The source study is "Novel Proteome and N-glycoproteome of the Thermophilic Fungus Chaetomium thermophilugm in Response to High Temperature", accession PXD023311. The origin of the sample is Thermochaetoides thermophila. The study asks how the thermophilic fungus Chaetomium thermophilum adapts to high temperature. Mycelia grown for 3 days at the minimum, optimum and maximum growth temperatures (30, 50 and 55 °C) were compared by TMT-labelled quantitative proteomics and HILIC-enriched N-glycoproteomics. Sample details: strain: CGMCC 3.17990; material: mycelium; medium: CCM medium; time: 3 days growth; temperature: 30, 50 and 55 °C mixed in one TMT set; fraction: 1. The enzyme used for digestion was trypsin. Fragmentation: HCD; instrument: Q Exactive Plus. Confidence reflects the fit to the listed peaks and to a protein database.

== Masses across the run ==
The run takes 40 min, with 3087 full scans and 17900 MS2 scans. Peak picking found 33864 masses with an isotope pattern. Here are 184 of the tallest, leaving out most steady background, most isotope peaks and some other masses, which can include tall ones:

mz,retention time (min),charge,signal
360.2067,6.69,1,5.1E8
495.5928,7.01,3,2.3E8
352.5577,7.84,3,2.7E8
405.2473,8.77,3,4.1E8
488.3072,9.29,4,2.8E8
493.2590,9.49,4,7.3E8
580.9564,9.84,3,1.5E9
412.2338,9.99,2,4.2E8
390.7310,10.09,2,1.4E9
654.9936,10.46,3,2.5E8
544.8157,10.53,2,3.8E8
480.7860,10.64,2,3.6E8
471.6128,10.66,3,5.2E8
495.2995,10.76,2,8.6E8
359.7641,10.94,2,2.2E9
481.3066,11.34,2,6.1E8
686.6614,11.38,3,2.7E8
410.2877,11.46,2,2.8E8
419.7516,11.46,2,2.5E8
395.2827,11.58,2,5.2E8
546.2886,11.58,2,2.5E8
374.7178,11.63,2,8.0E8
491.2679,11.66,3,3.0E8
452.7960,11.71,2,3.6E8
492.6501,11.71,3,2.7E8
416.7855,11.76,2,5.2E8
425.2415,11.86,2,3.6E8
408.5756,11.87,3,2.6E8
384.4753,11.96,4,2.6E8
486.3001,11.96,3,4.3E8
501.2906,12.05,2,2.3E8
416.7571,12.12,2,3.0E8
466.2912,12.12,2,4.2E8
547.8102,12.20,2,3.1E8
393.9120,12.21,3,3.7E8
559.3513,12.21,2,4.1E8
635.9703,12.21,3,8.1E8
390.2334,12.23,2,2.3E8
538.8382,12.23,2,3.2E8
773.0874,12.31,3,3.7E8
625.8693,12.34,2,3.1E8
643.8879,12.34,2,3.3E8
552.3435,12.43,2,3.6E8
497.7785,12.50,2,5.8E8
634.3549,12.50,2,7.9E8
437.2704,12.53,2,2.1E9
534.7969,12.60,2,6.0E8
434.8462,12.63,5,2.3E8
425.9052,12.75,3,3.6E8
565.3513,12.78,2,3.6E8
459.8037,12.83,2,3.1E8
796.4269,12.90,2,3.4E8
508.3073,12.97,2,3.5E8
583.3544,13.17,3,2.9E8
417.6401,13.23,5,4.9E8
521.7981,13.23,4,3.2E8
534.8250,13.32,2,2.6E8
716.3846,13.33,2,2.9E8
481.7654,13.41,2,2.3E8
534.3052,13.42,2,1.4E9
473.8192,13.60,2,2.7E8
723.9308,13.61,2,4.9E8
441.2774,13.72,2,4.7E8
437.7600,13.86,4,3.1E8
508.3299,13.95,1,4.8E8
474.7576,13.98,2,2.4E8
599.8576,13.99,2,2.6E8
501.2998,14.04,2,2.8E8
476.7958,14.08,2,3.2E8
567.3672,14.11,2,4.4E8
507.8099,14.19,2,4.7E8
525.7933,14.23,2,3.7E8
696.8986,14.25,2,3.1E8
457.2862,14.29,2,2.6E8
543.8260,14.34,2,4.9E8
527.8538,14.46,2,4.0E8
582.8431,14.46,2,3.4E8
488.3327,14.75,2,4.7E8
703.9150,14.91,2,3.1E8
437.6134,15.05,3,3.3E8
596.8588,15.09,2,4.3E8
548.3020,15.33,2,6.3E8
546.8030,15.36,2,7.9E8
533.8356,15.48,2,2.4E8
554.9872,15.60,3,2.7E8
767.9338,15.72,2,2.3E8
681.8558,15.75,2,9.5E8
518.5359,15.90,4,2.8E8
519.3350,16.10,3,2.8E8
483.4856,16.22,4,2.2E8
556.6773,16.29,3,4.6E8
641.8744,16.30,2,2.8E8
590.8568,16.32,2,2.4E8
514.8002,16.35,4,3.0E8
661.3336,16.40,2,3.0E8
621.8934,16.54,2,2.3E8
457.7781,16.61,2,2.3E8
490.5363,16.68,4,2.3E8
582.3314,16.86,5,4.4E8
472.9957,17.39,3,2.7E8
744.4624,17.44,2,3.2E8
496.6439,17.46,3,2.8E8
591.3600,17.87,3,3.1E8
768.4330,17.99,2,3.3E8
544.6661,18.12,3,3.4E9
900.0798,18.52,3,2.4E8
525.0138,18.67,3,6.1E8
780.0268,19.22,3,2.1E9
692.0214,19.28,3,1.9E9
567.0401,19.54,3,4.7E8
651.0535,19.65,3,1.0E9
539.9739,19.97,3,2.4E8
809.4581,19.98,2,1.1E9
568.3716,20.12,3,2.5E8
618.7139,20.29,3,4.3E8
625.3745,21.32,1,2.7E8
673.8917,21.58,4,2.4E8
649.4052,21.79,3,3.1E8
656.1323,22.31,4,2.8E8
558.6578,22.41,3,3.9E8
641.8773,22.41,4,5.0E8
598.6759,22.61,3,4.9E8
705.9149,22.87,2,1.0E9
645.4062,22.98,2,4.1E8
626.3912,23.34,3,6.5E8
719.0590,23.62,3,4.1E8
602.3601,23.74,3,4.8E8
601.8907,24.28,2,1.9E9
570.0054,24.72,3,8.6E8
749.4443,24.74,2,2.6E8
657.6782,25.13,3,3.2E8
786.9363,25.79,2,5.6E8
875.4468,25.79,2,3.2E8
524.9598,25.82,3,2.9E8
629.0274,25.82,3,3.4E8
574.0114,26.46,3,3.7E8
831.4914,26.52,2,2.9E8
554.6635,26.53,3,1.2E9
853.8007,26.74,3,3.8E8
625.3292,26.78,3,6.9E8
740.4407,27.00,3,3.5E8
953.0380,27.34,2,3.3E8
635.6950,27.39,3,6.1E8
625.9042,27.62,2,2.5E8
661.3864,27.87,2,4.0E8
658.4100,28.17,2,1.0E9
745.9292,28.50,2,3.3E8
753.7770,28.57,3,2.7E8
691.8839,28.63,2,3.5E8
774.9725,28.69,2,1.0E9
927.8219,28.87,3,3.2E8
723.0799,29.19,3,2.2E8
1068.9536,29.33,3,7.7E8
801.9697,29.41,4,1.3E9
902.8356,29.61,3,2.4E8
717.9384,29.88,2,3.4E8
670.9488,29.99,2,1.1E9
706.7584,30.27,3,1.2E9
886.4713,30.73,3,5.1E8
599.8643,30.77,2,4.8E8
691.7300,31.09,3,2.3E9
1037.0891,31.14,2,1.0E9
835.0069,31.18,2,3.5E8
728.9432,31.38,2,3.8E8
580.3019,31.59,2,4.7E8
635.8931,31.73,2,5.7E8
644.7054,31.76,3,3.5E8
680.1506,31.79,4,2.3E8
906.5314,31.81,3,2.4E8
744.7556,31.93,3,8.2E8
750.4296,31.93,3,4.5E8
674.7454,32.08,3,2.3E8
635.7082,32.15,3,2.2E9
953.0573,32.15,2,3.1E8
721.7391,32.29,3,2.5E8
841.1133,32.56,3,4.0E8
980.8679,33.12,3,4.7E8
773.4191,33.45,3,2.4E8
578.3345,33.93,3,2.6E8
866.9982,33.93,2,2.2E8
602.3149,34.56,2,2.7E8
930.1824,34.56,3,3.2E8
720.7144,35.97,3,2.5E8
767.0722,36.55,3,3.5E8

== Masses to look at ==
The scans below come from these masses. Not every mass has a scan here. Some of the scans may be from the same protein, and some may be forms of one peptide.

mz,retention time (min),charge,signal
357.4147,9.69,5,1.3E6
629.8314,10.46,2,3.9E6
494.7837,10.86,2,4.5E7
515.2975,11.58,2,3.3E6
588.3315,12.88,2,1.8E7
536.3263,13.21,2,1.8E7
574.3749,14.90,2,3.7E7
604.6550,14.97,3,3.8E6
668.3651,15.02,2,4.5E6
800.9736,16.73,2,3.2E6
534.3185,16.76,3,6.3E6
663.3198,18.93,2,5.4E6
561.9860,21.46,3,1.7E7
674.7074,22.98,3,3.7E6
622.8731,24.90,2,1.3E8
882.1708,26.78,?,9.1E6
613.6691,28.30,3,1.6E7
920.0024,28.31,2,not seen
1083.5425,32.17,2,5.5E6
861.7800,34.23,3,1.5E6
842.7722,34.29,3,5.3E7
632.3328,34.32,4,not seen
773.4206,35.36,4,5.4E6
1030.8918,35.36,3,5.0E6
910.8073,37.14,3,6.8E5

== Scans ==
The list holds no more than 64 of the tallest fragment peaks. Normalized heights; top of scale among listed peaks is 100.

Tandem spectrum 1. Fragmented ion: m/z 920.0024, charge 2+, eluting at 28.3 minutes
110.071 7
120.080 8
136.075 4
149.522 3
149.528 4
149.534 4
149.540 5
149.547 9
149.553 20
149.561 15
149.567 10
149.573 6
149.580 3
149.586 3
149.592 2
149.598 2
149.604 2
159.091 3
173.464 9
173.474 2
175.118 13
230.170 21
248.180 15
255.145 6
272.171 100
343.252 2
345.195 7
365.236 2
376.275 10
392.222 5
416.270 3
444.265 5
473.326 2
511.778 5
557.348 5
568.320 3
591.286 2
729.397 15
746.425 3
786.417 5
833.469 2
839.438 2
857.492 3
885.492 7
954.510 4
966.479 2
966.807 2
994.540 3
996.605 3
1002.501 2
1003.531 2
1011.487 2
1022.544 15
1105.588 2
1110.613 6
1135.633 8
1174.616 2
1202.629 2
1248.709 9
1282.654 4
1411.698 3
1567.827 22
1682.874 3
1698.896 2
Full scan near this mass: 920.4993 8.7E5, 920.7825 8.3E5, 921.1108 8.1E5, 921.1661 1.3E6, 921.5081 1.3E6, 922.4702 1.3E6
Candidate: (tmt)-DVLGDGVHLIGFDPR (secure)
From: Peptidase S33 tripeptidyl aminopeptidase-like C-terminal domain-containing protein (CTHT_0019240, G0S310, Chaetomium thermophilum)
Ions assigned:
110.071: immonium H
120.080: immonium F
175.118: y1
230.170: intact tag
255.145: y2-NH3
272.171: y2
345.195: b1
416.270: a2
444.265: b2
511.778: b8²⁺
557.348: b3
568.320: b9²⁺
591.286: y5
729.397: b5
786.417: b6
857.492: a7
885.492: b7
954.510: y8
1022.544: b8
1110.613: y10
1135.633: b9
1248.709: b10
1282.654: y12
1567.827: b13

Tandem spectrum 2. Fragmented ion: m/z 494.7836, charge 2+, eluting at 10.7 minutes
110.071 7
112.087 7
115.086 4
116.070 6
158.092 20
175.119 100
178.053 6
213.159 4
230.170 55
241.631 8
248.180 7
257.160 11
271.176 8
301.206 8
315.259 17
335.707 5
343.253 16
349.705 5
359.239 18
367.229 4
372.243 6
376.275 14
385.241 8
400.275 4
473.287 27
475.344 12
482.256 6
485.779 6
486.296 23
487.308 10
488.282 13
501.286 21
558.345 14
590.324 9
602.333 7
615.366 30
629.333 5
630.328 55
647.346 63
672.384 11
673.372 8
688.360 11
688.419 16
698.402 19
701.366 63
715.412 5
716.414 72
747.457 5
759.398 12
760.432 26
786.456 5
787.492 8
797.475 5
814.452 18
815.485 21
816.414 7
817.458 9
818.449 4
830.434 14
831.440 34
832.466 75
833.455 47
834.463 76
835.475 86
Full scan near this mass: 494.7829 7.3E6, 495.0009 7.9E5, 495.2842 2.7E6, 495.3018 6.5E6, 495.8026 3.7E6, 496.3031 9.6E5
Candidate: (tmt)-AAEEALR (secure)
From: Thiamine thiazole synthase (CTHT_0017160, G0S2G6, Chaetomium thermophilum)
Ions assigned:
112.087: immonium R-NH3
158.092: y1-NH3
175.119: y1
230.170: intact tag
271.176: y2-NH3
301.206: b1
359.239: y3
372.243: b2
473.287: a3
485.779: parent-H2O²⁺
488.282: y4
501.286: b3
602.333: a4
630.328: b4
673.372: a5
688.360: y6
701.366: b5
786.456: a6
814.452: b6
Probable second peptide in the scan: (tmt)-IGSAGTVR (2+), giving b2 400.275, b3 487.308, b4 558.345, y6 590.324, b5 615.366, y7 647.346, b6 716.414, b7 815.485

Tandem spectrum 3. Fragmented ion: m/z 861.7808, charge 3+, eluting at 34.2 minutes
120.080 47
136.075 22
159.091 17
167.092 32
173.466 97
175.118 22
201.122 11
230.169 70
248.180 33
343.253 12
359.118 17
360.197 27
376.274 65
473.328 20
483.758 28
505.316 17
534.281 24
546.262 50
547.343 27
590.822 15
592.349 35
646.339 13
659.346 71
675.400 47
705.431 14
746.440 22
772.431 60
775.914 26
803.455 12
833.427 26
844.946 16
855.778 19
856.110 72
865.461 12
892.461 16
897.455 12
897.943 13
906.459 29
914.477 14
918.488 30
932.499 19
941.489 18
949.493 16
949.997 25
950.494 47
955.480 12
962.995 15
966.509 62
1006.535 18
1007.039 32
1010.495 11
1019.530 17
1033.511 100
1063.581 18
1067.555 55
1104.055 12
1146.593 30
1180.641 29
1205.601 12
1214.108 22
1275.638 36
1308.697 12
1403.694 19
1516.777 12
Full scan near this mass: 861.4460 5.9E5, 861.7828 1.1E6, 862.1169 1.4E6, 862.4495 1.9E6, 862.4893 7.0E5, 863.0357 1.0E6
Candidate: (tmt)-FGLQAGDDLEQLTH(cam)LLGEGAGR (probable)
From: ARF GTPase activator-like protein (CTHT_0038820, G0S3T9, Chaetomium thermophilum)
Ions assigned:
120.080: immonium F
175.118: y1
230.169: intact tag
359.118: internal-AGDD
360.197: y4
483.758: y9²⁺
534.281: y10²⁺
546.262: y6
547.343: b3
590.822: y11²⁺
646.339: y12-NH3²⁺
659.346: y7
675.400: b4
746.440: b5
772.431: y8
775.914: y14²⁺
803.455: b6
833.427: y15²⁺
855.778: parent-H2O³⁺
856.110: parent-NH3³⁺
897.455: b14-H2O²⁺
897.943: b14-NH3²⁺
906.459: b14²⁺
918.488: b7
962.995: b15²⁺
966.509: y9
1010.495: y19-NH3²⁺
1019.530: b16²⁺
1033.511: b8
1067.555: y10
1104.055: y21²⁺
1146.593: b9
1180.641: y11
1275.638: b10
1308.697: y12
1403.694: b11
1516.777: b12

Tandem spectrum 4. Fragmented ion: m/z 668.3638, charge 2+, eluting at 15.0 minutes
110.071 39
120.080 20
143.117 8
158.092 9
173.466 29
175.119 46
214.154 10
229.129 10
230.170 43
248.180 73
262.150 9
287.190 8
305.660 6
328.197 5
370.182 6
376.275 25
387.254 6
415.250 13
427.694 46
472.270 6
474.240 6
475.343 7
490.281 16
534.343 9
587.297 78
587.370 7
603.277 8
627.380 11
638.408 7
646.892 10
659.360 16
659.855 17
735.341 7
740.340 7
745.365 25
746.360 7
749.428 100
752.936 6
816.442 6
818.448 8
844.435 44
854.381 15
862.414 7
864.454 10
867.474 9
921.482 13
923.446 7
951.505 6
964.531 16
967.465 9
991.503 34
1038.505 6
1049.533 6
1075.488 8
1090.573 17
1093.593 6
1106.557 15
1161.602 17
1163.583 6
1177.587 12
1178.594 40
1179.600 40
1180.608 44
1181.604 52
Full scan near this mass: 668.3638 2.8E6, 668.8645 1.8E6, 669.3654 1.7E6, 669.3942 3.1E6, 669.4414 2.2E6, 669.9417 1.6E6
Candidate: (tmt)-NQDSAGTGK(tmt) (uncertain)
From: Chromatin modification-related protein (CTHT_0006750, G0RYH9, Chaetomium thermophilum), if the peptide is right
Ions assigned:
230.170: intact tag
376.275: y1
472.270: b2
534.343: y3
587.297: b3
659.360: parent-H2O²⁺
659.855: parent-NH3²⁺
745.365: b5
749.428: y6
864.454: y7
Probable second peptide in the scan: (tmt)-GGHEEDLAPGGDYVK(tmt) (3+), giving y2 475.343, y3 638.408, b6 854.381, y6 867.474, y7 964.531, b7 967.465, b8 1038.505

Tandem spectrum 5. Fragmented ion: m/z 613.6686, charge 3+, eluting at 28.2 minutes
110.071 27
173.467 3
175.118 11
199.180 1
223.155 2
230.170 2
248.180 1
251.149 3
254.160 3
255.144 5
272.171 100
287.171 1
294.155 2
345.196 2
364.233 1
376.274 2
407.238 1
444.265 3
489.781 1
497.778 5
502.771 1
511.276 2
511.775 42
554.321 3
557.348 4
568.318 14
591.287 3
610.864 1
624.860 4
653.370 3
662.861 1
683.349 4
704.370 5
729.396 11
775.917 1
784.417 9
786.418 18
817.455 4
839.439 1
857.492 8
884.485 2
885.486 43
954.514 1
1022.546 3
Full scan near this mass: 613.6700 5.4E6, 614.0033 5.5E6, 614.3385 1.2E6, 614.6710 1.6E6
The same neutral mass as scan 1, at another charge and at about the same time. Shared peaks include scan 1's b7, b8, b8²⁺, b9²⁺, y1, y2, y5 and y8.
Candidate: (tmt)-DVLGDGVHLIGFDPR (secure)
From: Peptidase S33 tripeptidyl aminopeptidase-like C-terminal domain-containing protein (CTHT_0019240, G0S310, Chaetomium thermophilum)
Ions assigned:
110.071: immonium H
175.118: y1
223.155: internal-HL-CO
230.170: intact tag
251.149: internal-HL
254.160: y2-H2O
255.144: y2-NH3
272.171: y2
294.155: internal-GVH
345.196: b1
364.233: internal-HLI
407.238: internal-GVHL
444.265: b2
502.771: b8-H2O²⁺
511.775: b8²⁺
557.348: b3
568.318: b9²⁺
591.287: y5
624.860: b10²⁺
653.370: b11²⁺
704.370: y6
729.396: b5
784.417: b13²⁺
786.418: b6
817.455: y7
857.492: a7
885.486: b7
954.514: y8
1022.546: b8

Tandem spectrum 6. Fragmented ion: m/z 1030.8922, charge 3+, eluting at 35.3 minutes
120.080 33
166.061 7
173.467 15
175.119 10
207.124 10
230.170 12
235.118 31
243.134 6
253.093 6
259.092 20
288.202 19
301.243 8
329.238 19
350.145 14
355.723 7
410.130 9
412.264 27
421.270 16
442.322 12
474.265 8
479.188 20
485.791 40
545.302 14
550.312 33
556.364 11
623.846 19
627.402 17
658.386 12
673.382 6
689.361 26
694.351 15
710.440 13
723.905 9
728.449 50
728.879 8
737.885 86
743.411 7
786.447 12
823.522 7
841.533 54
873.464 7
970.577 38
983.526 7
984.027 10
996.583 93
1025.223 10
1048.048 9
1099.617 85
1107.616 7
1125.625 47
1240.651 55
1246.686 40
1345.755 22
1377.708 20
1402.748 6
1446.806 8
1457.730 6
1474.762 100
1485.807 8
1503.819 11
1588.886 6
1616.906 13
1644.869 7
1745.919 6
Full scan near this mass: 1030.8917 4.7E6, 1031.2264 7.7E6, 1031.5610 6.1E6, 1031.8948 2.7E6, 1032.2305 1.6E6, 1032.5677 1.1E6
Candidate: (tmt)-VINATIEEFVTGLPHDEPIQIAGELR (secure)
From: 3-hydroxyisobutyryl-CoA hydrolase (CTHT_0061360, G0SFA5, Chaetomium thermophilum)
Ions assigned:
120.080: immonium F
175.119: y1
207.124: internal-PH-CO
230.170: intact tag
235.118: internal-PH
243.134: internal-IE
253.093: internal-HD
259.092: internal-EE
288.202: y2
301.243: a1
329.238: b1
350.145: internal-PHD
442.322: b2
474.265: y4
479.188: internal-PHDE
545.302: y5
556.364: b3
627.402: b4
658.386: y6
689.361: y12²⁺
710.440: b5-H2O
728.449: b5
728.879: y13-H2O²⁺
737.885: y13²⁺
786.447: y7
823.522: b6-H2O
841.533: b6
873.464: y16²⁺
970.577: b7
983.526: b16²⁺
984.027: b16²⁺ M+1
996.583: y9
1025.223: parent-NH3³⁺
1048.048: b17²⁺
1099.617: b8
1107.616: y10-H2O
1125.625: y10
1240.651: y11
1246.686: b9
1345.755: b10
1377.708: y12
1446.806: b11
1457.730: y13-NH3
1474.762: y13
1485.807: b12-H2O
1503.819: b12
1616.906: b13
1644.869: y15
1745.919: y16

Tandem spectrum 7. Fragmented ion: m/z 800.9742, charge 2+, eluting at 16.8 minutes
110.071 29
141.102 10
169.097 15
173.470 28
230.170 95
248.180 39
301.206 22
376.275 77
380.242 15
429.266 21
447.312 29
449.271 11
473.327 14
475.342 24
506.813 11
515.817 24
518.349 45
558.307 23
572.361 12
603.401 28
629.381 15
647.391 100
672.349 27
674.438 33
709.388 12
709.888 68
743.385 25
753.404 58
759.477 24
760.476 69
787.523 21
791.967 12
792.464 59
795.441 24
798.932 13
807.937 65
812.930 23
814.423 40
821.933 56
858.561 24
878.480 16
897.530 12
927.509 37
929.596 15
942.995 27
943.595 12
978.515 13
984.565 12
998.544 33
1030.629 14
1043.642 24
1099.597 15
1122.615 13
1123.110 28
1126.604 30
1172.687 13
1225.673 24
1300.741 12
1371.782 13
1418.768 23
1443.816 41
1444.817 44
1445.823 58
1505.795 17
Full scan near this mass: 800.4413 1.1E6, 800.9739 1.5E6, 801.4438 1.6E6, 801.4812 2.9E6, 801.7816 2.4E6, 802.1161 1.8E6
Candidate: (tmt)-AQENAALAQVK(tmt) (secure)
From: Nucleoporin NUP133 (NUP133, G0S9A7, Chaetomium thermophilum)
Ions assigned:
230.170: intact tag
301.206: b1
376.275: y1
429.266: b2
475.342: y2
558.307: b3
603.401: y3
672.349: b4
674.438: y4
743.385: b5
787.523: y5
791.967: parent-H2O²⁺
792.464: parent-NH3²⁺
814.423: b6
858.561: y6
927.509: b7
929.596: y7
998.544: b8
1043.642: y8
1126.604: b9
1172.687: y9
1225.673: b10
1300.741: y10
Probable second peptide in the scan: (tmt)-K(tmt)GDIASIC(cam)DSHIEAAK(tmt) (3+), giving y2 447.312, y3 518.349, y4 647.391, b3 759.477, y5 760.476, y6 897.530, b5 943.595, y7 984.565, b6 1030.629, y8 1099.597, b9 1418.768, b10 1505.795

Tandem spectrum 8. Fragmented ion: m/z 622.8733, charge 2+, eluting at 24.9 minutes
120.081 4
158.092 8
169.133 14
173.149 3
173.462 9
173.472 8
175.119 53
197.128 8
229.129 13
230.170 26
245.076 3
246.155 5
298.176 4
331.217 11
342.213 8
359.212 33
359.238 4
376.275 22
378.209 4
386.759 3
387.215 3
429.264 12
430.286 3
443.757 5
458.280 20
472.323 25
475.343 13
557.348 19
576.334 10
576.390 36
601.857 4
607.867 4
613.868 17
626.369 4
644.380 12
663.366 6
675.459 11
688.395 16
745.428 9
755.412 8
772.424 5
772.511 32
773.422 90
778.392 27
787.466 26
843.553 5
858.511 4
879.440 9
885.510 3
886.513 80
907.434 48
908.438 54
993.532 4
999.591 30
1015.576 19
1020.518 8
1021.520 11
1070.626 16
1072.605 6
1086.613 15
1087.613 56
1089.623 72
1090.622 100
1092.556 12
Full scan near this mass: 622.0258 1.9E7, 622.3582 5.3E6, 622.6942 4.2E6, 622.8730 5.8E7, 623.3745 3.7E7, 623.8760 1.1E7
Candidate: (tmt)-EVVSEILAR (secure)
From: 3-hydroxyisobutyryl-CoA hydrolase (CTHT_0061360, G0SFA5, Chaetomium thermophilum)
Ions assigned:
158.092: y1-NH3
175.119: y1
229.129: y2-NH3
230.170: intact tag
246.155: y2
331.217: a1
342.213: y3-NH3
359.212: b1
359.238: y3
430.286: a2
458.280: b2
472.323: y4
557.348: b3
613.868: parent-H2O²⁺
626.369: b4-H2O
644.380: b4
688.395: y6
745.428: a5
755.412: b5-H2O
773.422: b5
787.466: y7
858.511: a6
886.513: b6
999.591: b7
1070.626: b8
Probable second peptide in the scan: (tmt)-AGAFSDEIAPVTVK(tmt) (3+), giving y1 376.275, b3 429.264, y2 475.343, b4 576.334, y3 576.390, b5 663.366, y4 675.459, y5 772.511, b6 778.392, y6 843.553, b7 907.434, b8 1020.518

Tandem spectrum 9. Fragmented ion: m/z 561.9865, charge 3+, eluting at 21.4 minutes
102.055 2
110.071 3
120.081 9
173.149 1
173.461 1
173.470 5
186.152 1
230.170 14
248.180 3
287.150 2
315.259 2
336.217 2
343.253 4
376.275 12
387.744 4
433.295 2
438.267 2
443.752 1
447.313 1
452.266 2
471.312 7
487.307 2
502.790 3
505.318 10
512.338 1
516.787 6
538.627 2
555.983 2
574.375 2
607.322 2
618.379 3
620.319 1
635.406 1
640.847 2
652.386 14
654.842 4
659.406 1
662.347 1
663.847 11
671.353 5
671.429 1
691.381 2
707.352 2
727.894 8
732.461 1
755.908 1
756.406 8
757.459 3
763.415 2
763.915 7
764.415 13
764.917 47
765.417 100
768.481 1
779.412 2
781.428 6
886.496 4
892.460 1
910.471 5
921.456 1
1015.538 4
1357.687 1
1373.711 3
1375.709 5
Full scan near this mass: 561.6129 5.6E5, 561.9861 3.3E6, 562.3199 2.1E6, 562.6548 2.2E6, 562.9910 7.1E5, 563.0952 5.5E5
Candidate: (tmt)-LQFREEFEK(tmt) (secure)
From: ADP-ribosylhydrolase ARH3 (CTHT_0064750, G0SG22, Chaetomium thermophilum)
Ions assigned:
102.055: immonium E
120.081: immonium F
230.170: intact tag
315.259: a1
343.253: b1
376.275: y1
387.744: b4²⁺
443.752: b5-NH3²⁺
452.266: b5²⁺
471.312: b2
487.307: y2-H2O
505.318: y2
516.787: b6²⁺
555.983: parent-H2O³⁺
607.322: y7²⁺
618.379: b3
652.386: y3
654.842: b8²⁺
662.347: y8-H2O²⁺
671.353: y8²⁺
757.459: b4-NH3
763.415: y4-H2O
781.428: y4
886.496: b5-NH3
892.460: y5-H2O
910.471: y5
1015.538: b6-NH3

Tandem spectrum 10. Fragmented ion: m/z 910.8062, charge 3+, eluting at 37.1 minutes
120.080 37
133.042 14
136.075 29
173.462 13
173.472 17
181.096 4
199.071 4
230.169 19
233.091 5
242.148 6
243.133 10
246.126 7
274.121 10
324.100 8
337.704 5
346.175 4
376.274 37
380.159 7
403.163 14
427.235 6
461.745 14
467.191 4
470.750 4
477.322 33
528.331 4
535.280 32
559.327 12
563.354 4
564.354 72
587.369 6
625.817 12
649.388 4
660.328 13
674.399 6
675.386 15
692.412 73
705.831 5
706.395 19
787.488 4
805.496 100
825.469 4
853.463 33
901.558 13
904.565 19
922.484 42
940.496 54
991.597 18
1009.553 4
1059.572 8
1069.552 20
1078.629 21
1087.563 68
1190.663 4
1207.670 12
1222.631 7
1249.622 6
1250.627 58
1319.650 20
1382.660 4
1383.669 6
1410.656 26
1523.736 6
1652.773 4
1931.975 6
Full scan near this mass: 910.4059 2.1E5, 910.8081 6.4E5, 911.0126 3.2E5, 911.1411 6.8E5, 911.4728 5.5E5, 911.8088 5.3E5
Candidate: (tmt)-ITDFFSFYC(cam)LESSVIQSTK(tmt) (secure)
From: Glycylpeptide N-tetradecanoyltransferase (CTHT_0018070, G0S2Q3, Chaetomium thermophilum)
Ions assigned:
120.080: immonium F
133.042: immonium C(cam)
136.075: immonium Y
230.169: intact tag
242.148: internal-IQ
243.133: internal-LE
246.126: internal-C(cam)L-CO
274.121: internal-C(cam)L
324.100: internal-YC(cam)
337.704: y4-H2O²⁺
376.274: y1
403.163: internal-C(cam)LE
477.322: y2
559.327: b3
564.354: y3
674.399: y4-H2O
675.386: y4-NH3
692.412: y4
706.395: b4
787.488: y5-H2O
805.496: y5
825.469: a5
853.463: b5
904.565: y6
922.484: b6-H2O
940.496: b6
991.597: y7
1059.572: a7
1069.552: b7-H2O
1078.629: y8
1087.563: b7
1207.670: y9
1222.631: a8
1250.627: b8
1382.660: a9
1383.669: a9 M+1
1410.656: b9
1523.736: b10
1652.773: b11

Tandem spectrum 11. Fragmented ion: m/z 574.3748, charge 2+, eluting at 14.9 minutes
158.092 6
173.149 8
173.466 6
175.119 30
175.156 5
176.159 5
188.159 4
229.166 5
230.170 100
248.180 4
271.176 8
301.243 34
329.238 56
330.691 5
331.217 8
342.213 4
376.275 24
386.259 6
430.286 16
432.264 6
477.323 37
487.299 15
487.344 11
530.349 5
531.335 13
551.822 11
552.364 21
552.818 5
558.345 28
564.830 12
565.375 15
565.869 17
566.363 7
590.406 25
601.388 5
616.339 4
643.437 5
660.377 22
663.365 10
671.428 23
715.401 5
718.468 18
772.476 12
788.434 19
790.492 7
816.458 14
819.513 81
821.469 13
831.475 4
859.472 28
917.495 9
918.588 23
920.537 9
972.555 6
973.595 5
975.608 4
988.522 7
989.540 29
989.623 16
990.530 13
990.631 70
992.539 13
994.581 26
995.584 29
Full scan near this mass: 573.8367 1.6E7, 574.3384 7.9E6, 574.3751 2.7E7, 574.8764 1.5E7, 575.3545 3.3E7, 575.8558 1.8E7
Candidate: unknown
Several fragments fit a peptide of similar m/z: (tmt)-TTVEQALR (2+), giving y1 175.119, b2 432.264, y4 487.299, b3 531.335, y5 616.339, b4 660.377, b5 788.434, y7 816.458, b6 859.472, b7 972.555

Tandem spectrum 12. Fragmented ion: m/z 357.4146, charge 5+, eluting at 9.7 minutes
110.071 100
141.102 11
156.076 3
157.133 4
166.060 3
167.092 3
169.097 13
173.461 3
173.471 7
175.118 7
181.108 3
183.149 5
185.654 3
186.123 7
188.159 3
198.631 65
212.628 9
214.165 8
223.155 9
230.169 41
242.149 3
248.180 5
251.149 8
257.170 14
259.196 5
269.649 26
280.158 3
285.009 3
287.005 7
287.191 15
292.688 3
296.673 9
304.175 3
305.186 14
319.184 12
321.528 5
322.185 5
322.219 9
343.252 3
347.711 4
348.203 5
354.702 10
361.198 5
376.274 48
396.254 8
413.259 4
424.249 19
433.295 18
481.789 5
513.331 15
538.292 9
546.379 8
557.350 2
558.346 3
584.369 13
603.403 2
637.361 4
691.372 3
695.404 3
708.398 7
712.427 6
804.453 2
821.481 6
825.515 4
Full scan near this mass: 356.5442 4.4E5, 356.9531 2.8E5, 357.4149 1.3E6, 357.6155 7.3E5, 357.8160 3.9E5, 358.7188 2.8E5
Candidate: (tmt)-GHNVAIHIQAHK(tmt) (secure)
From: Uncharacterized protein (CTHT_0054260, G0SBP0, Chaetomium thermophilum)
Ions assigned:
110.071: immonium H
212.628: b2²⁺
223.155: internal-IH-CO
230.169: intact tag
242.149: internal-IQ
251.149: internal-IH
257.170: y2²⁺
259.196: a1
269.649: b3²⁺
287.191: b1
292.688: y3²⁺
319.184: b4²⁺
321.528: y6³⁺
322.185: internal-AIH
348.203: y4-NH3²⁺
354.702: b5²⁺
376.274: y1
396.254: a2
413.259: y5²⁺
424.249: b2
481.789: y6²⁺
513.331: y2
538.292: b3
584.369: y3
637.361: b4
691.372: b5-NH3
695.404: y4-NH3
708.398: b5
712.427: y4
804.453: b6-NH3
821.481: b6
825.515: y5

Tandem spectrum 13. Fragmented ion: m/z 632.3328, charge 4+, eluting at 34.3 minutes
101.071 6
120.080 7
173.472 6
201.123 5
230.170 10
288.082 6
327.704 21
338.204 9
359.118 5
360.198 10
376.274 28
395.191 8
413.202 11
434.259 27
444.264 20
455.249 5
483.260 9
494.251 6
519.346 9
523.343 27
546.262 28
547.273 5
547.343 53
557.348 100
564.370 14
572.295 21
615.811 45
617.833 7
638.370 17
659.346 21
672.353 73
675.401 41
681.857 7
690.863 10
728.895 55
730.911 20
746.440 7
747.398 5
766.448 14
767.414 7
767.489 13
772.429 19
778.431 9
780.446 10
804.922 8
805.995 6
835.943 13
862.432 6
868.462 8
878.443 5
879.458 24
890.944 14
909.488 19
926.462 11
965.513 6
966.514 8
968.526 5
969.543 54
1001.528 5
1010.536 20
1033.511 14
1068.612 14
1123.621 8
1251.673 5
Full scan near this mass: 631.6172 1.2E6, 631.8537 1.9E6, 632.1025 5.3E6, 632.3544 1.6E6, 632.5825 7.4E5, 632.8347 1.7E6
Compared with scan 3, this peptide measures about 57.02 Da lighter. Recurring here: that scan's b3, b4, b5, b8, y4, y6, y7 and y8. Shifted by that mass, divided by the ion's charge: scan 3's y9 to 909.488, y9²⁺ to 455.249, y10 to 1010.536, y11 to 1123.621, y12 to 1251.673.
Candidate: (tmt)-FGLQAGDDLEQLTHLLGEGAGR (secure)
From: ARF GTPase activator-like protein (CTHT_0038820, G0S3T9, Chaetomium thermophilum)
Ions assigned:
101.071: immonium Q
120.080: immonium F
230.170: intact tag
288.082: internal-GDD
359.118: internal-AGDD
360.198: y4
434.259: b2
455.249: y9²⁺
519.346: a3
546.262: y6
547.343: b3
617.833: y12-NH3²⁺
659.346: y7
675.401: b4
681.857: y13-H2O²⁺
690.863: y13²⁺
746.440: b5
747.398: y14²⁺
772.429: y8
804.922: y15²⁺
862.432: y16²⁺
890.944: y17²⁺
909.488: y9
926.462: y18²⁺
1010.536: y10
1033.511: b8
1123.621: y11
1251.673: y12

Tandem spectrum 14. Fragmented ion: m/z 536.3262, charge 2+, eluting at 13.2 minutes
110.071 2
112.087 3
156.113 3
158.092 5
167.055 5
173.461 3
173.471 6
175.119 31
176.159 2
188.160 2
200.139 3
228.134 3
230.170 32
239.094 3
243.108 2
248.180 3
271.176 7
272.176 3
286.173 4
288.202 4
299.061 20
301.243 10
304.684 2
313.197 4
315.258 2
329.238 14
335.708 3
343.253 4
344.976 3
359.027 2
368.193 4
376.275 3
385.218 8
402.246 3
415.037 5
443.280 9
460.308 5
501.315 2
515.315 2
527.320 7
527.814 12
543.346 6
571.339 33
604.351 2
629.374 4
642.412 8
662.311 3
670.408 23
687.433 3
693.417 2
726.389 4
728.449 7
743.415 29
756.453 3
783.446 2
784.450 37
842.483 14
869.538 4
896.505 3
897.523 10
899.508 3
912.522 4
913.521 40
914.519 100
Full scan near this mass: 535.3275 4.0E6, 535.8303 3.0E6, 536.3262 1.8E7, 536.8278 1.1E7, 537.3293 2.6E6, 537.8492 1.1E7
Candidate: (tmt)-VNQVNLR (secure)
From: GCS light chain (CTHT_0051000, G0SD97, Chaetomium thermophilum)
Ions assigned:
112.087: immonium R-NH3
158.092: y1-NH3
175.119: y1
200.139: internal-QV-CO
228.134: internal-QV
230.170: intact tag
243.108: internal-NQ
271.176: y2-NH3
288.202: y2
301.243: a1
329.238: b1
385.218: y3-NH3
402.246: y3
443.280: b2
501.315: y4
527.320: parent-H2O²⁺
527.814: parent-NH3²⁺
543.346: a3
571.339: b3
629.374: y5
642.412: a4
670.408: b4
726.389: y6-NH3
743.415: y6
756.453: a5
784.450: b5

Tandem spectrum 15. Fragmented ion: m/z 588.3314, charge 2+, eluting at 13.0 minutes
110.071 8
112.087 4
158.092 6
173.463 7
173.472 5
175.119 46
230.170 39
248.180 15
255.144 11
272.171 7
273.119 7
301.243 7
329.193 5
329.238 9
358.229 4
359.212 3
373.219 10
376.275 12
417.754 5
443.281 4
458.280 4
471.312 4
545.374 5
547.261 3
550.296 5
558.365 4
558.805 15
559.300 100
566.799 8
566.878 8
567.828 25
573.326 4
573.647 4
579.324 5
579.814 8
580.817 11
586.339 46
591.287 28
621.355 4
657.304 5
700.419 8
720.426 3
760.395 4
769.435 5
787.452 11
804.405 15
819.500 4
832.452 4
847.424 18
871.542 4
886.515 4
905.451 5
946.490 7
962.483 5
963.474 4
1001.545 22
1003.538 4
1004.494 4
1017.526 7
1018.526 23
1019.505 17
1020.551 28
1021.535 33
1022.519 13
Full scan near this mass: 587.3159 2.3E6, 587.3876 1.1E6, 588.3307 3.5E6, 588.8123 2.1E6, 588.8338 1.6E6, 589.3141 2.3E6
Candidate: (tmt)-VSGNISVDR (secure)
From: Mitochondrial adapter protein MCP1 transmembrane domain-containing protein (CTHT_0011170, G0S0T5, Chaetomium thermophilum)
Ions assigned:
112.087: immonium R-NH3
158.092: y1-NH3
175.119: y1
230.170: intact tag
273.119: y2-NH3
301.243: a1
329.238: b1
579.324: parent-H2O²⁺
579.814: parent-NH3²⁺
700.419: b5
760.395: y7
769.435: b6-H2O
787.452: b6
847.424: y8
886.515: b7
1001.545: b8

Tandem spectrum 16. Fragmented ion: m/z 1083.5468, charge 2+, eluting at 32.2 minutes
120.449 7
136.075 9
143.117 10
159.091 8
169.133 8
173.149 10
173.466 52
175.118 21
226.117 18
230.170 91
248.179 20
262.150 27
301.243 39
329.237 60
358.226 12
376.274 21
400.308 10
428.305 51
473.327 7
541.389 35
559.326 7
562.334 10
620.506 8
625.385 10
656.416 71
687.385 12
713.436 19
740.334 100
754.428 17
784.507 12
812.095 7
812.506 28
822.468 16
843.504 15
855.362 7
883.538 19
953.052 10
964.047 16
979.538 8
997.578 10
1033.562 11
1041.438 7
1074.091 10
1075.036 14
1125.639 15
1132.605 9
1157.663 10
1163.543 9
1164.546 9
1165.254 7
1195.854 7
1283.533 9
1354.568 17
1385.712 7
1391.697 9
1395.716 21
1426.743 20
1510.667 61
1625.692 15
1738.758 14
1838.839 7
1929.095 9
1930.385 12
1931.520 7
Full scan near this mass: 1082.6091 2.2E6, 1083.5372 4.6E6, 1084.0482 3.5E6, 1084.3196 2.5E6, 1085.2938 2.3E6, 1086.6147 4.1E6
Candidate: (tmt)-VVIDGVANQWDWYESR (secure)
From: Peptidase S33 tripeptidyl aminopeptidase-like C-terminal domain-containing protein (CTHT_0019240, G0S310, Chaetomium thermophilum)
Ions assigned:
136.075: immonium Y
159.091: immonium W
175.118: y1
230.170: intact tag
262.150: y2
301.243: a1
329.237: b1
400.308: a2
428.305: b2
541.389: b3
656.416: b4
713.436: b5
740.334: y5
784.507: a6
812.506: b6
855.362: y6
883.538: b7
997.578: b8
1041.438: y7
1075.036: parent-NH3²⁺
1125.639: b9
1283.533: y9
1354.568: y10
1426.743: b11
1510.667: y12
1625.692: y13

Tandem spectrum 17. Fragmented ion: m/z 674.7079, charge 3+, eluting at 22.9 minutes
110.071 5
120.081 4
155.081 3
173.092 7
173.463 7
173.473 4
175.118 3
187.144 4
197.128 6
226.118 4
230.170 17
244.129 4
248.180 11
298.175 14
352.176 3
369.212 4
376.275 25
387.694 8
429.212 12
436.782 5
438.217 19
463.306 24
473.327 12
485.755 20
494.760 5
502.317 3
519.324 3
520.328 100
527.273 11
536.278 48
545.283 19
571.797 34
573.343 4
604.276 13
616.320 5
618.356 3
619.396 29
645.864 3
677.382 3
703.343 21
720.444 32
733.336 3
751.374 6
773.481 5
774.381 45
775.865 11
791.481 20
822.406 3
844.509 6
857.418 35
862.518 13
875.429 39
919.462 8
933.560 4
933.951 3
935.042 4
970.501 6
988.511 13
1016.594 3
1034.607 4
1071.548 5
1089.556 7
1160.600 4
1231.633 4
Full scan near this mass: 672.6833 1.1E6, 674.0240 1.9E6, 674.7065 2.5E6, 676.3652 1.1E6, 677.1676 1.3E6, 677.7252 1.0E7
Candidate: (tmt)-GSDDVATITAAATVGSK(tmt) (secure)
From: Uncharacterized protein (CTHT_0054260, G0SBP0, Chaetomium thermophilum)
Ions assigned:
155.081: internal-AT-H2O
173.092: internal-AT
226.118: internal-TAA-H2O
230.170: intact tag
244.129: internal-TAA
376.275: y1
463.306: y2
502.317: y3-H2O
520.328: y3
604.276: b4
619.396: y4
703.343: b5
720.444: y5
774.381: b6
791.481: y6
844.509: y7-H2O
857.418: b7-H2O
862.518: y7
875.429: b7
933.560: y8
970.501: b8-H2O
988.511: b8
1016.594: y9-H2O
1034.607: y9
1071.548: b9-H2O
1089.556: b9
1160.600: b10
1231.633: b11

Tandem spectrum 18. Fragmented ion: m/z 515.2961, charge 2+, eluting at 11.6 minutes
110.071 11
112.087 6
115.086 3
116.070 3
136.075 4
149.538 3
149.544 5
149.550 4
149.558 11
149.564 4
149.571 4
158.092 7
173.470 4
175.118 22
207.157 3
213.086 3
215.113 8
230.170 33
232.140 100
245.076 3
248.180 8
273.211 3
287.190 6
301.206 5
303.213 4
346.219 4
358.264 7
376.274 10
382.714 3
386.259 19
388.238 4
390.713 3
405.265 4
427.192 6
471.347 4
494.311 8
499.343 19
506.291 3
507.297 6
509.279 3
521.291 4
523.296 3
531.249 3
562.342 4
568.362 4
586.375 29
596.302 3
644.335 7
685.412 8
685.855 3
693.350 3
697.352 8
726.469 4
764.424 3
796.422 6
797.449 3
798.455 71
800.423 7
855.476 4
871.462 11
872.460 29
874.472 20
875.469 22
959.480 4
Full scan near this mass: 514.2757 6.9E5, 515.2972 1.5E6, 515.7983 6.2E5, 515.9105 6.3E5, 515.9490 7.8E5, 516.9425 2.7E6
Candidate: (tmt)-GVISPDGR (secure)
From: DUF2415 domain-containing protein (CTHT_0033750, G0S5V4, Chaetomium thermophilum)
Ions assigned:
112.087: immonium R-NH3
158.092: y1-NH3
175.118: y1
213.086: internal-PD
215.113: y2-NH3
230.170: intact tag
232.140: y2
287.190: b1
358.264: a2
386.259: b2
427.192: y4-NH3
471.347: a3
499.343: b3
506.291: parent-H2O²⁺
531.249: y5
568.362: b4-H2O
586.375: b4
644.335: y6
798.455: b6
855.476: b7

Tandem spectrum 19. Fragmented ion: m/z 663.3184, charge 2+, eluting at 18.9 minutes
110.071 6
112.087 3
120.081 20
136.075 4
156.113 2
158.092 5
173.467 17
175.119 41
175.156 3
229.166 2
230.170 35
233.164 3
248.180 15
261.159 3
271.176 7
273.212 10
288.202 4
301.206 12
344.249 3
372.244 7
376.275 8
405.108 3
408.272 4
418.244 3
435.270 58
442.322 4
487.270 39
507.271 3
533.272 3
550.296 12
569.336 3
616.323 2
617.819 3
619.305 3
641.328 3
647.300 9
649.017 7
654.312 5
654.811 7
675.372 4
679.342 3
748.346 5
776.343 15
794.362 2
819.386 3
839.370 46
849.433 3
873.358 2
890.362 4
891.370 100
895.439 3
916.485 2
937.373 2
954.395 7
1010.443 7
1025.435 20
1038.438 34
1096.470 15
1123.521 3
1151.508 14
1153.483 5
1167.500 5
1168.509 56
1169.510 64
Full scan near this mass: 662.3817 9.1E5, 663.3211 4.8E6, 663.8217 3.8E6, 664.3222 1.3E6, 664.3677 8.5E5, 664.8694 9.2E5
Candidate: (tmt)-AADC(cam)EDFLR (secure)
From: Uncharacterized protein (CTHT_0054260, G0SBP0, Chaetomium thermophilum)
Ions assigned:
112.087: immonium R-NH3
120.081: immonium F
158.092: y1-NH3
175.119: y1
230.170: intact tag
233.164: internal-FL-CO
261.159: internal-FL
271.176: y2-NH3
273.212: a1
288.202: y2
301.206: b1
344.249: a2
372.244: b2
405.108: internal-DC(cam)E
418.244: y3-NH3
435.270: y3
487.270: b3
533.272: y4-NH3
550.296: y4
619.305: a4
647.300: b4
654.312: parent-H2O²⁺
654.811: parent-NH3²⁺
679.342: y5
748.346: a5
776.343: b5
839.370: y6
873.358: b6-H2O
891.370: b6
937.373: y7-NH3
954.395: y7
1010.443: a7
1025.435: y8
1038.438: b7

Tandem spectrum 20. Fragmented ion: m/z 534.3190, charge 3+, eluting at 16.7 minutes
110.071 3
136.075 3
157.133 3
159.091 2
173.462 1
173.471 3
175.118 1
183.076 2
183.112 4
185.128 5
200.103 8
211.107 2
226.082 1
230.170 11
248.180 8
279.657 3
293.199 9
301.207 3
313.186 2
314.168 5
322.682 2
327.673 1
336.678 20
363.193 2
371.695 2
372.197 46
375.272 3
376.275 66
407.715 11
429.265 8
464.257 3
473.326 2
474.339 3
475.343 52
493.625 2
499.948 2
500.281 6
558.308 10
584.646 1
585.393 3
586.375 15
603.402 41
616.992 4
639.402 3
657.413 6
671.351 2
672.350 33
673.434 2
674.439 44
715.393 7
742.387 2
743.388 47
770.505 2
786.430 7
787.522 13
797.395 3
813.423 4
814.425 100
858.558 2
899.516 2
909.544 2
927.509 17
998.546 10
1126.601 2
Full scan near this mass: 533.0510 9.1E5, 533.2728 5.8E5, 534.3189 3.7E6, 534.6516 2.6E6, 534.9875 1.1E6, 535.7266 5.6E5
The same neutral mass as scan 7, at another charge and at about the same time. Recurring here: that scan's b8, b9, y1, y2, y3, y4, y5 and y6.
Candidate: (tmt)-AQENAALAQVK(tmt) (secure)
From: Nucleoporin NUP133 (NUP133, G0S9A7, Chaetomium thermophilum)
Ions assigned:
157.133: internal-AL-CO
185.128: internal-AL
200.103: internal-AQ
230.170: intact tag
301.207: b1
313.186: internal-LAQ
376.275: y1
429.265: b2
475.343: y2
558.308: b3
585.393: y3-H2O
586.375: y3-NH3
603.402: y3
657.413: y4-NH3
672.350: b4
674.439: y4
715.393: a5
743.388: b5
786.430: a6
787.522: y5
797.395: b6-NH3
814.425: b6
858.558: y6
899.516: a7
927.509: b7
998.546: b8
1126.601: b9

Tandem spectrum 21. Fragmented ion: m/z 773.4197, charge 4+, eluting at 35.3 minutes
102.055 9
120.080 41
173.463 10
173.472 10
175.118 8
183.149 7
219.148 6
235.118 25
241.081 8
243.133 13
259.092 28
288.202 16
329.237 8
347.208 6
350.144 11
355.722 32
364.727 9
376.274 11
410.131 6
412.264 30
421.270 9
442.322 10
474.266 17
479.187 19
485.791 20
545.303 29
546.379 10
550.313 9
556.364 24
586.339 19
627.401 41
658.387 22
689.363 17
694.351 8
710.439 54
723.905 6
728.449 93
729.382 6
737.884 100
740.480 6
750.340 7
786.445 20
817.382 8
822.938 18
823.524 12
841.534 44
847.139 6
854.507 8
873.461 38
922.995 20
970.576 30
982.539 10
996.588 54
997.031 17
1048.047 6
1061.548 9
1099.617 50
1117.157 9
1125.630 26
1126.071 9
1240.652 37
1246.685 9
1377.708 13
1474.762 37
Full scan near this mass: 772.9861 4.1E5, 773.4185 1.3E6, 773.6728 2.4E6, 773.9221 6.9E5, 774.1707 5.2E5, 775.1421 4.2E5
Same neutral mass as scan 6, at another charge and at about the same time. Shared peaks include that scan's y9, y10, y11, y12, y12²⁺, y13, y13²⁺ and y16²⁺.
Candidate: (tmt)-VINATIEEFVTGLPHDEPIQIAGELR (secure)
From: 3-hydroxyisobutyryl-CoA hydrolase (CTHT_0061360, G0SFA5, Chaetomium thermophilum)
Ions assigned:
102.055: immonium E
120.080: immonium F
175.118: y1
235.118: internal-PH
241.081: internal-EE-H2O
243.133: internal-IE
259.092: internal-EE
288.202: y2
329.237: b1
350.144: internal-PHD
442.322: b2
474.266: y4
479.187: internal-PHDE
545.303: y5
556.364: b3
627.401: b4
658.387: y6
689.363: y12²⁺
710.439: b5-H2O
728.449: b5
737.884: y13²⁺
786.445: y7
822.938: y15²⁺
823.524: b6-H2O
841.534: b6
873.461: y16²⁺
922.995: y17²⁺
970.576: b7
996.588: y9
1048.047: b17²⁺
1099.617: b8
1125.630: y10
1240.652: y11
1246.685: b9
1377.708: y12
1474.762: y13

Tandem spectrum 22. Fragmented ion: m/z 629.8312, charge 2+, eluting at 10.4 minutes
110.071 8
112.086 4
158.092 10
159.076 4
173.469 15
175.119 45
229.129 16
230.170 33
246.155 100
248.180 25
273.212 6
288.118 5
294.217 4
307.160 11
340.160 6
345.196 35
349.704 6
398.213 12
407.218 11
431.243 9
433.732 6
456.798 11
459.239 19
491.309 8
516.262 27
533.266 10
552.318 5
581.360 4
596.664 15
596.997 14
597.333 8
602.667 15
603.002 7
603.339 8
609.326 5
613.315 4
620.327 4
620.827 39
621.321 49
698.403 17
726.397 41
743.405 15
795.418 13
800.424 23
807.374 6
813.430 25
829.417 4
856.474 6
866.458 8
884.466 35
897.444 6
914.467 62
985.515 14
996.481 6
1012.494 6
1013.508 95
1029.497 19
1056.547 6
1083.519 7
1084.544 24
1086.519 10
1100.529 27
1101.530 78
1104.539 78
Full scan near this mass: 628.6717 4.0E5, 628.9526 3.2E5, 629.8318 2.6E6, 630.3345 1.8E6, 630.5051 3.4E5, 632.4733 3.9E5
Candidate: (tmt)-DNGPISAEAR (secure)
From: Putative sporulation-related protein (CTHT_0047720, G0SAT6, Chaetomium thermophilum)
Ions assigned:
112.086: immonium R-NH3
158.092: y1-NH3
159.076: internal-SA
175.119: y1
229.129: y2-NH3
230.170: intact tag
246.155: y2
288.118: internal-SAE
345.196: b1
431.243: a2
459.239: b2
516.262: b3
533.266: y5
613.315: b4
620.827: parent-H2O²⁺
621.321: parent-NH3²⁺
698.403: a5
726.397: b5
743.405: y7
795.418: b6-H2O
800.424: y8
813.430: b6
856.474: a7
866.458: b7-H2O
884.466: b7
897.444: y9-NH3
914.467: y9
985.515: a8
996.481: b8-NH3
1013.508: b8
1056.547: a9
1084.544: b9

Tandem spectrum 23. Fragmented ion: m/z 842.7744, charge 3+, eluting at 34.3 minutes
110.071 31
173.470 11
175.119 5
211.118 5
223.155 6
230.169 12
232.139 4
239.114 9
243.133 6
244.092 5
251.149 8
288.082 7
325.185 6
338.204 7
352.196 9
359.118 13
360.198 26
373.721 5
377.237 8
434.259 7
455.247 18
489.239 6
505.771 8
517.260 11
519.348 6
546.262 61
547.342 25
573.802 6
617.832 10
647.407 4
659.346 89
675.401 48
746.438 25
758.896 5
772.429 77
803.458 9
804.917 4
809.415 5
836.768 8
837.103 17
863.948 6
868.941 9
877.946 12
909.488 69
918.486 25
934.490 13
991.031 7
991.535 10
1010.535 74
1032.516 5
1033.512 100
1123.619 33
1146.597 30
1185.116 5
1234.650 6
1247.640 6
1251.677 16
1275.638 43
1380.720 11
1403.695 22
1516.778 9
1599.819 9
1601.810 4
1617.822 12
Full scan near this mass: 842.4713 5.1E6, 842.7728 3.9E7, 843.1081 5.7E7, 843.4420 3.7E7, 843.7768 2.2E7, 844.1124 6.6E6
The same neutral mass as scan 13, in a different charge state and at about the same time. Recurring here: that scan's y7, y8, y9, y9²⁺, y10, y11, y12 and y15²⁺.
Candidate: (tmt)-FGLQAGDDLEQLTHLLGEGAGR (secure)
From: ARF GTPase activator-like protein (CTHT_0038820, G0S3T9, Chaetomium thermophilum)
Ions assigned:
110.071: immonium H
175.119: y1
211.118: internal-TH-CO
223.155: internal-HL-CO
230.169: intact tag
232.139: y2
239.114: internal-TH
243.133: internal-LE
244.092: internal-AGD
251.149: internal-HL
288.082: internal-GDD
352.196: internal-LTH
359.118: internal-AGDD
360.198: y4
377.237: b1
434.259: b2
455.247: y9²⁺
489.239: y5
505.771: y10²⁺
519.348: a3
546.262: y6
547.342: b3
617.832: y12-NH3²⁺
647.407: a4
659.346: y7
675.401: b4
746.438: b5
772.429: y8
803.458: b6
804.917: y15²⁺
836.768: parent-H2O³⁺
837.103: parent-NH3³⁺
868.941: b14-H2O²⁺
877.946: b14²⁺
909.488: y9
918.486: b7
934.490: b15²⁺
991.031: b16²⁺
991.535: b16²⁺ M+1
1010.535: y10
1033.512: b8
1123.619: y11
1146.597: b9
1234.650: y12-NH3
1247.640: a10
1251.677: y12
1275.638: b10
1380.720: y13
1403.695: b11
1516.778: b12
1599.819: b13-H2O
1617.822: b13

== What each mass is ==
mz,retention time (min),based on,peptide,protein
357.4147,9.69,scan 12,(tmt)-GHNVAIHIQAHK(tmt),Uncharacterized protein (G0SBP0)
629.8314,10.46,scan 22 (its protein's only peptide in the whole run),(tmt)-DNGPISAEAR,Putative sporulation-related protein (G0SAT6) (rests on one peptide)
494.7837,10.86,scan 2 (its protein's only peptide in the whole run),(tmt)-AAEEALR,Thiamine thiazole synthase (G0S2G6) (rests on one peptide)
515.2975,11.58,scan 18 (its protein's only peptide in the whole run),(tmt)-GVISPDGR,DUF2415 domain-containing protein (G0S5V4) (rests on one peptide)
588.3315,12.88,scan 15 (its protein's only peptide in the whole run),(tmt)-VSGNISVDR,Mitochondrial adapter protein MCP1 transmembrane domain-containing protein (G0S0T5) (rests on one peptide)
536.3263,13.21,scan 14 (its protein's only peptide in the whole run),(tmt)-VNQVNLR,GCS light chain (G0SD97) (rests on one peptide)
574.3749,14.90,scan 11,no label,-
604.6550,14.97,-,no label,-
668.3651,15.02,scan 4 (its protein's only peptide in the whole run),(tmt)-NQDSAGTGK(tmt) (only a guess),"Chromatin modification-related protein (G0RYH9), if the peptide is right (rests on one peptide)"
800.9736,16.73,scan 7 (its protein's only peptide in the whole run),(tmt)-AQENAALAQVK(tmt),NUP133 (rests on one peptide)
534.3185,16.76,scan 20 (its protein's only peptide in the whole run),(tmt)-AQENAALAQVK(tmt),NUP133 (rests on one peptide)
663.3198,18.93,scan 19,(tmt)-AADC(cam)EDFLR,Uncharacterized protein (G0SBP0)
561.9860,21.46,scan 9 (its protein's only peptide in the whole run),(tmt)-LQFREEFEK(tmt),ADP-ribosylhydrolase ARH3 (G0SG22) (rests on one peptide)
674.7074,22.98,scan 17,(tmt)-GSDDVATITAAATVGSK(tmt),Uncharacterized protein (G0SBP0)
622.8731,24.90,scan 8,(tmt)-EVVSEILAR,3-hydroxyisobutyryl-CoA hydrolase (G0SFA5)
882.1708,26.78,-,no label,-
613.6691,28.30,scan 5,(tmt)-DVLGDGVHLIGFDPR,Peptidase S33 tripeptidyl aminopeptidase-like C-terminal domain-containing protein (G0S310)
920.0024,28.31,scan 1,(tmt)-DVLGDGVHLIGFDPR,Peptidase S33 tripeptidyl aminopeptidase-like C-terminal domain-containing protein (G0S310)
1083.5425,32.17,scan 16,(tmt)-VVIDGVANQWDWYESR,Peptidase S33 tripeptidyl aminopeptidase-like C-terminal domain-containing protein (G0S310)
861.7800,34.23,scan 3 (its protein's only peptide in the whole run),(tmt)-FGLQAGDDLEQLTH(cam)LLGEGAGR,ARF GTPase activator-like protein (G0S3T9) (rests on one peptide)
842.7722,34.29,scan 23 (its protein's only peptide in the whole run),(tmt)-FGLQAGDDLEQLTHLLGEGAGR,ARF GTPase activator-like protein (G0S3T9) (rests on one peptide)
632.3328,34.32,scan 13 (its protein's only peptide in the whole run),(tmt)-FGLQAGDDLEQLTHLLGEGAGR,ARF GTPase activator-like protein (G0S3T9) (rests on one peptide)
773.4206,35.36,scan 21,(tmt)-VINATIEEFVTGLPHDEPIQIAGELR,3-hydroxyisobutyryl-CoA hydrolase (G0SFA5)
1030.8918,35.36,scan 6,(tmt)-VINATIEEFVTGLPHDEPIQIAGELR,3-hydroxyisobutyryl-CoA hydrolase (G0SFA5)
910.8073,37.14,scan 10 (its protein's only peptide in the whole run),(tmt)-ITDFFSFYC(cam)LESSVIQSTK(tmt),Glycylpeptide N-tetradecanoyltransferase (G0S2Q3) (rests on one peptide)

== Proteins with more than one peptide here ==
- Scans 1, 5 and 16: 2 peptides of Peptidase S33 tripeptidyl aminopeptidase-like C-terminal domain-containing protein (CTHT_0019240, G0S310, Chaetomium thermophilum). These scans cover residues 131-145 and 250-265 of its 572 residues.
- Scans 6, 8 and 21: 2 peptides of 3-hydroxyisobutyryl-CoA hydrolase (CTHT_0061360, G0SFA5, Chaetomium thermophilum). These scans cover residues 288-313 and 493-501 of its 515 residues.
- Scans 12, 17 and 19: 3 peptides of Uncharacterized protein (CTHT_0054260, G0SBP0, Chaetomium thermophilum). These scans cover residues 365-373, 446-457 and 1106-1122 of its 1922 residues.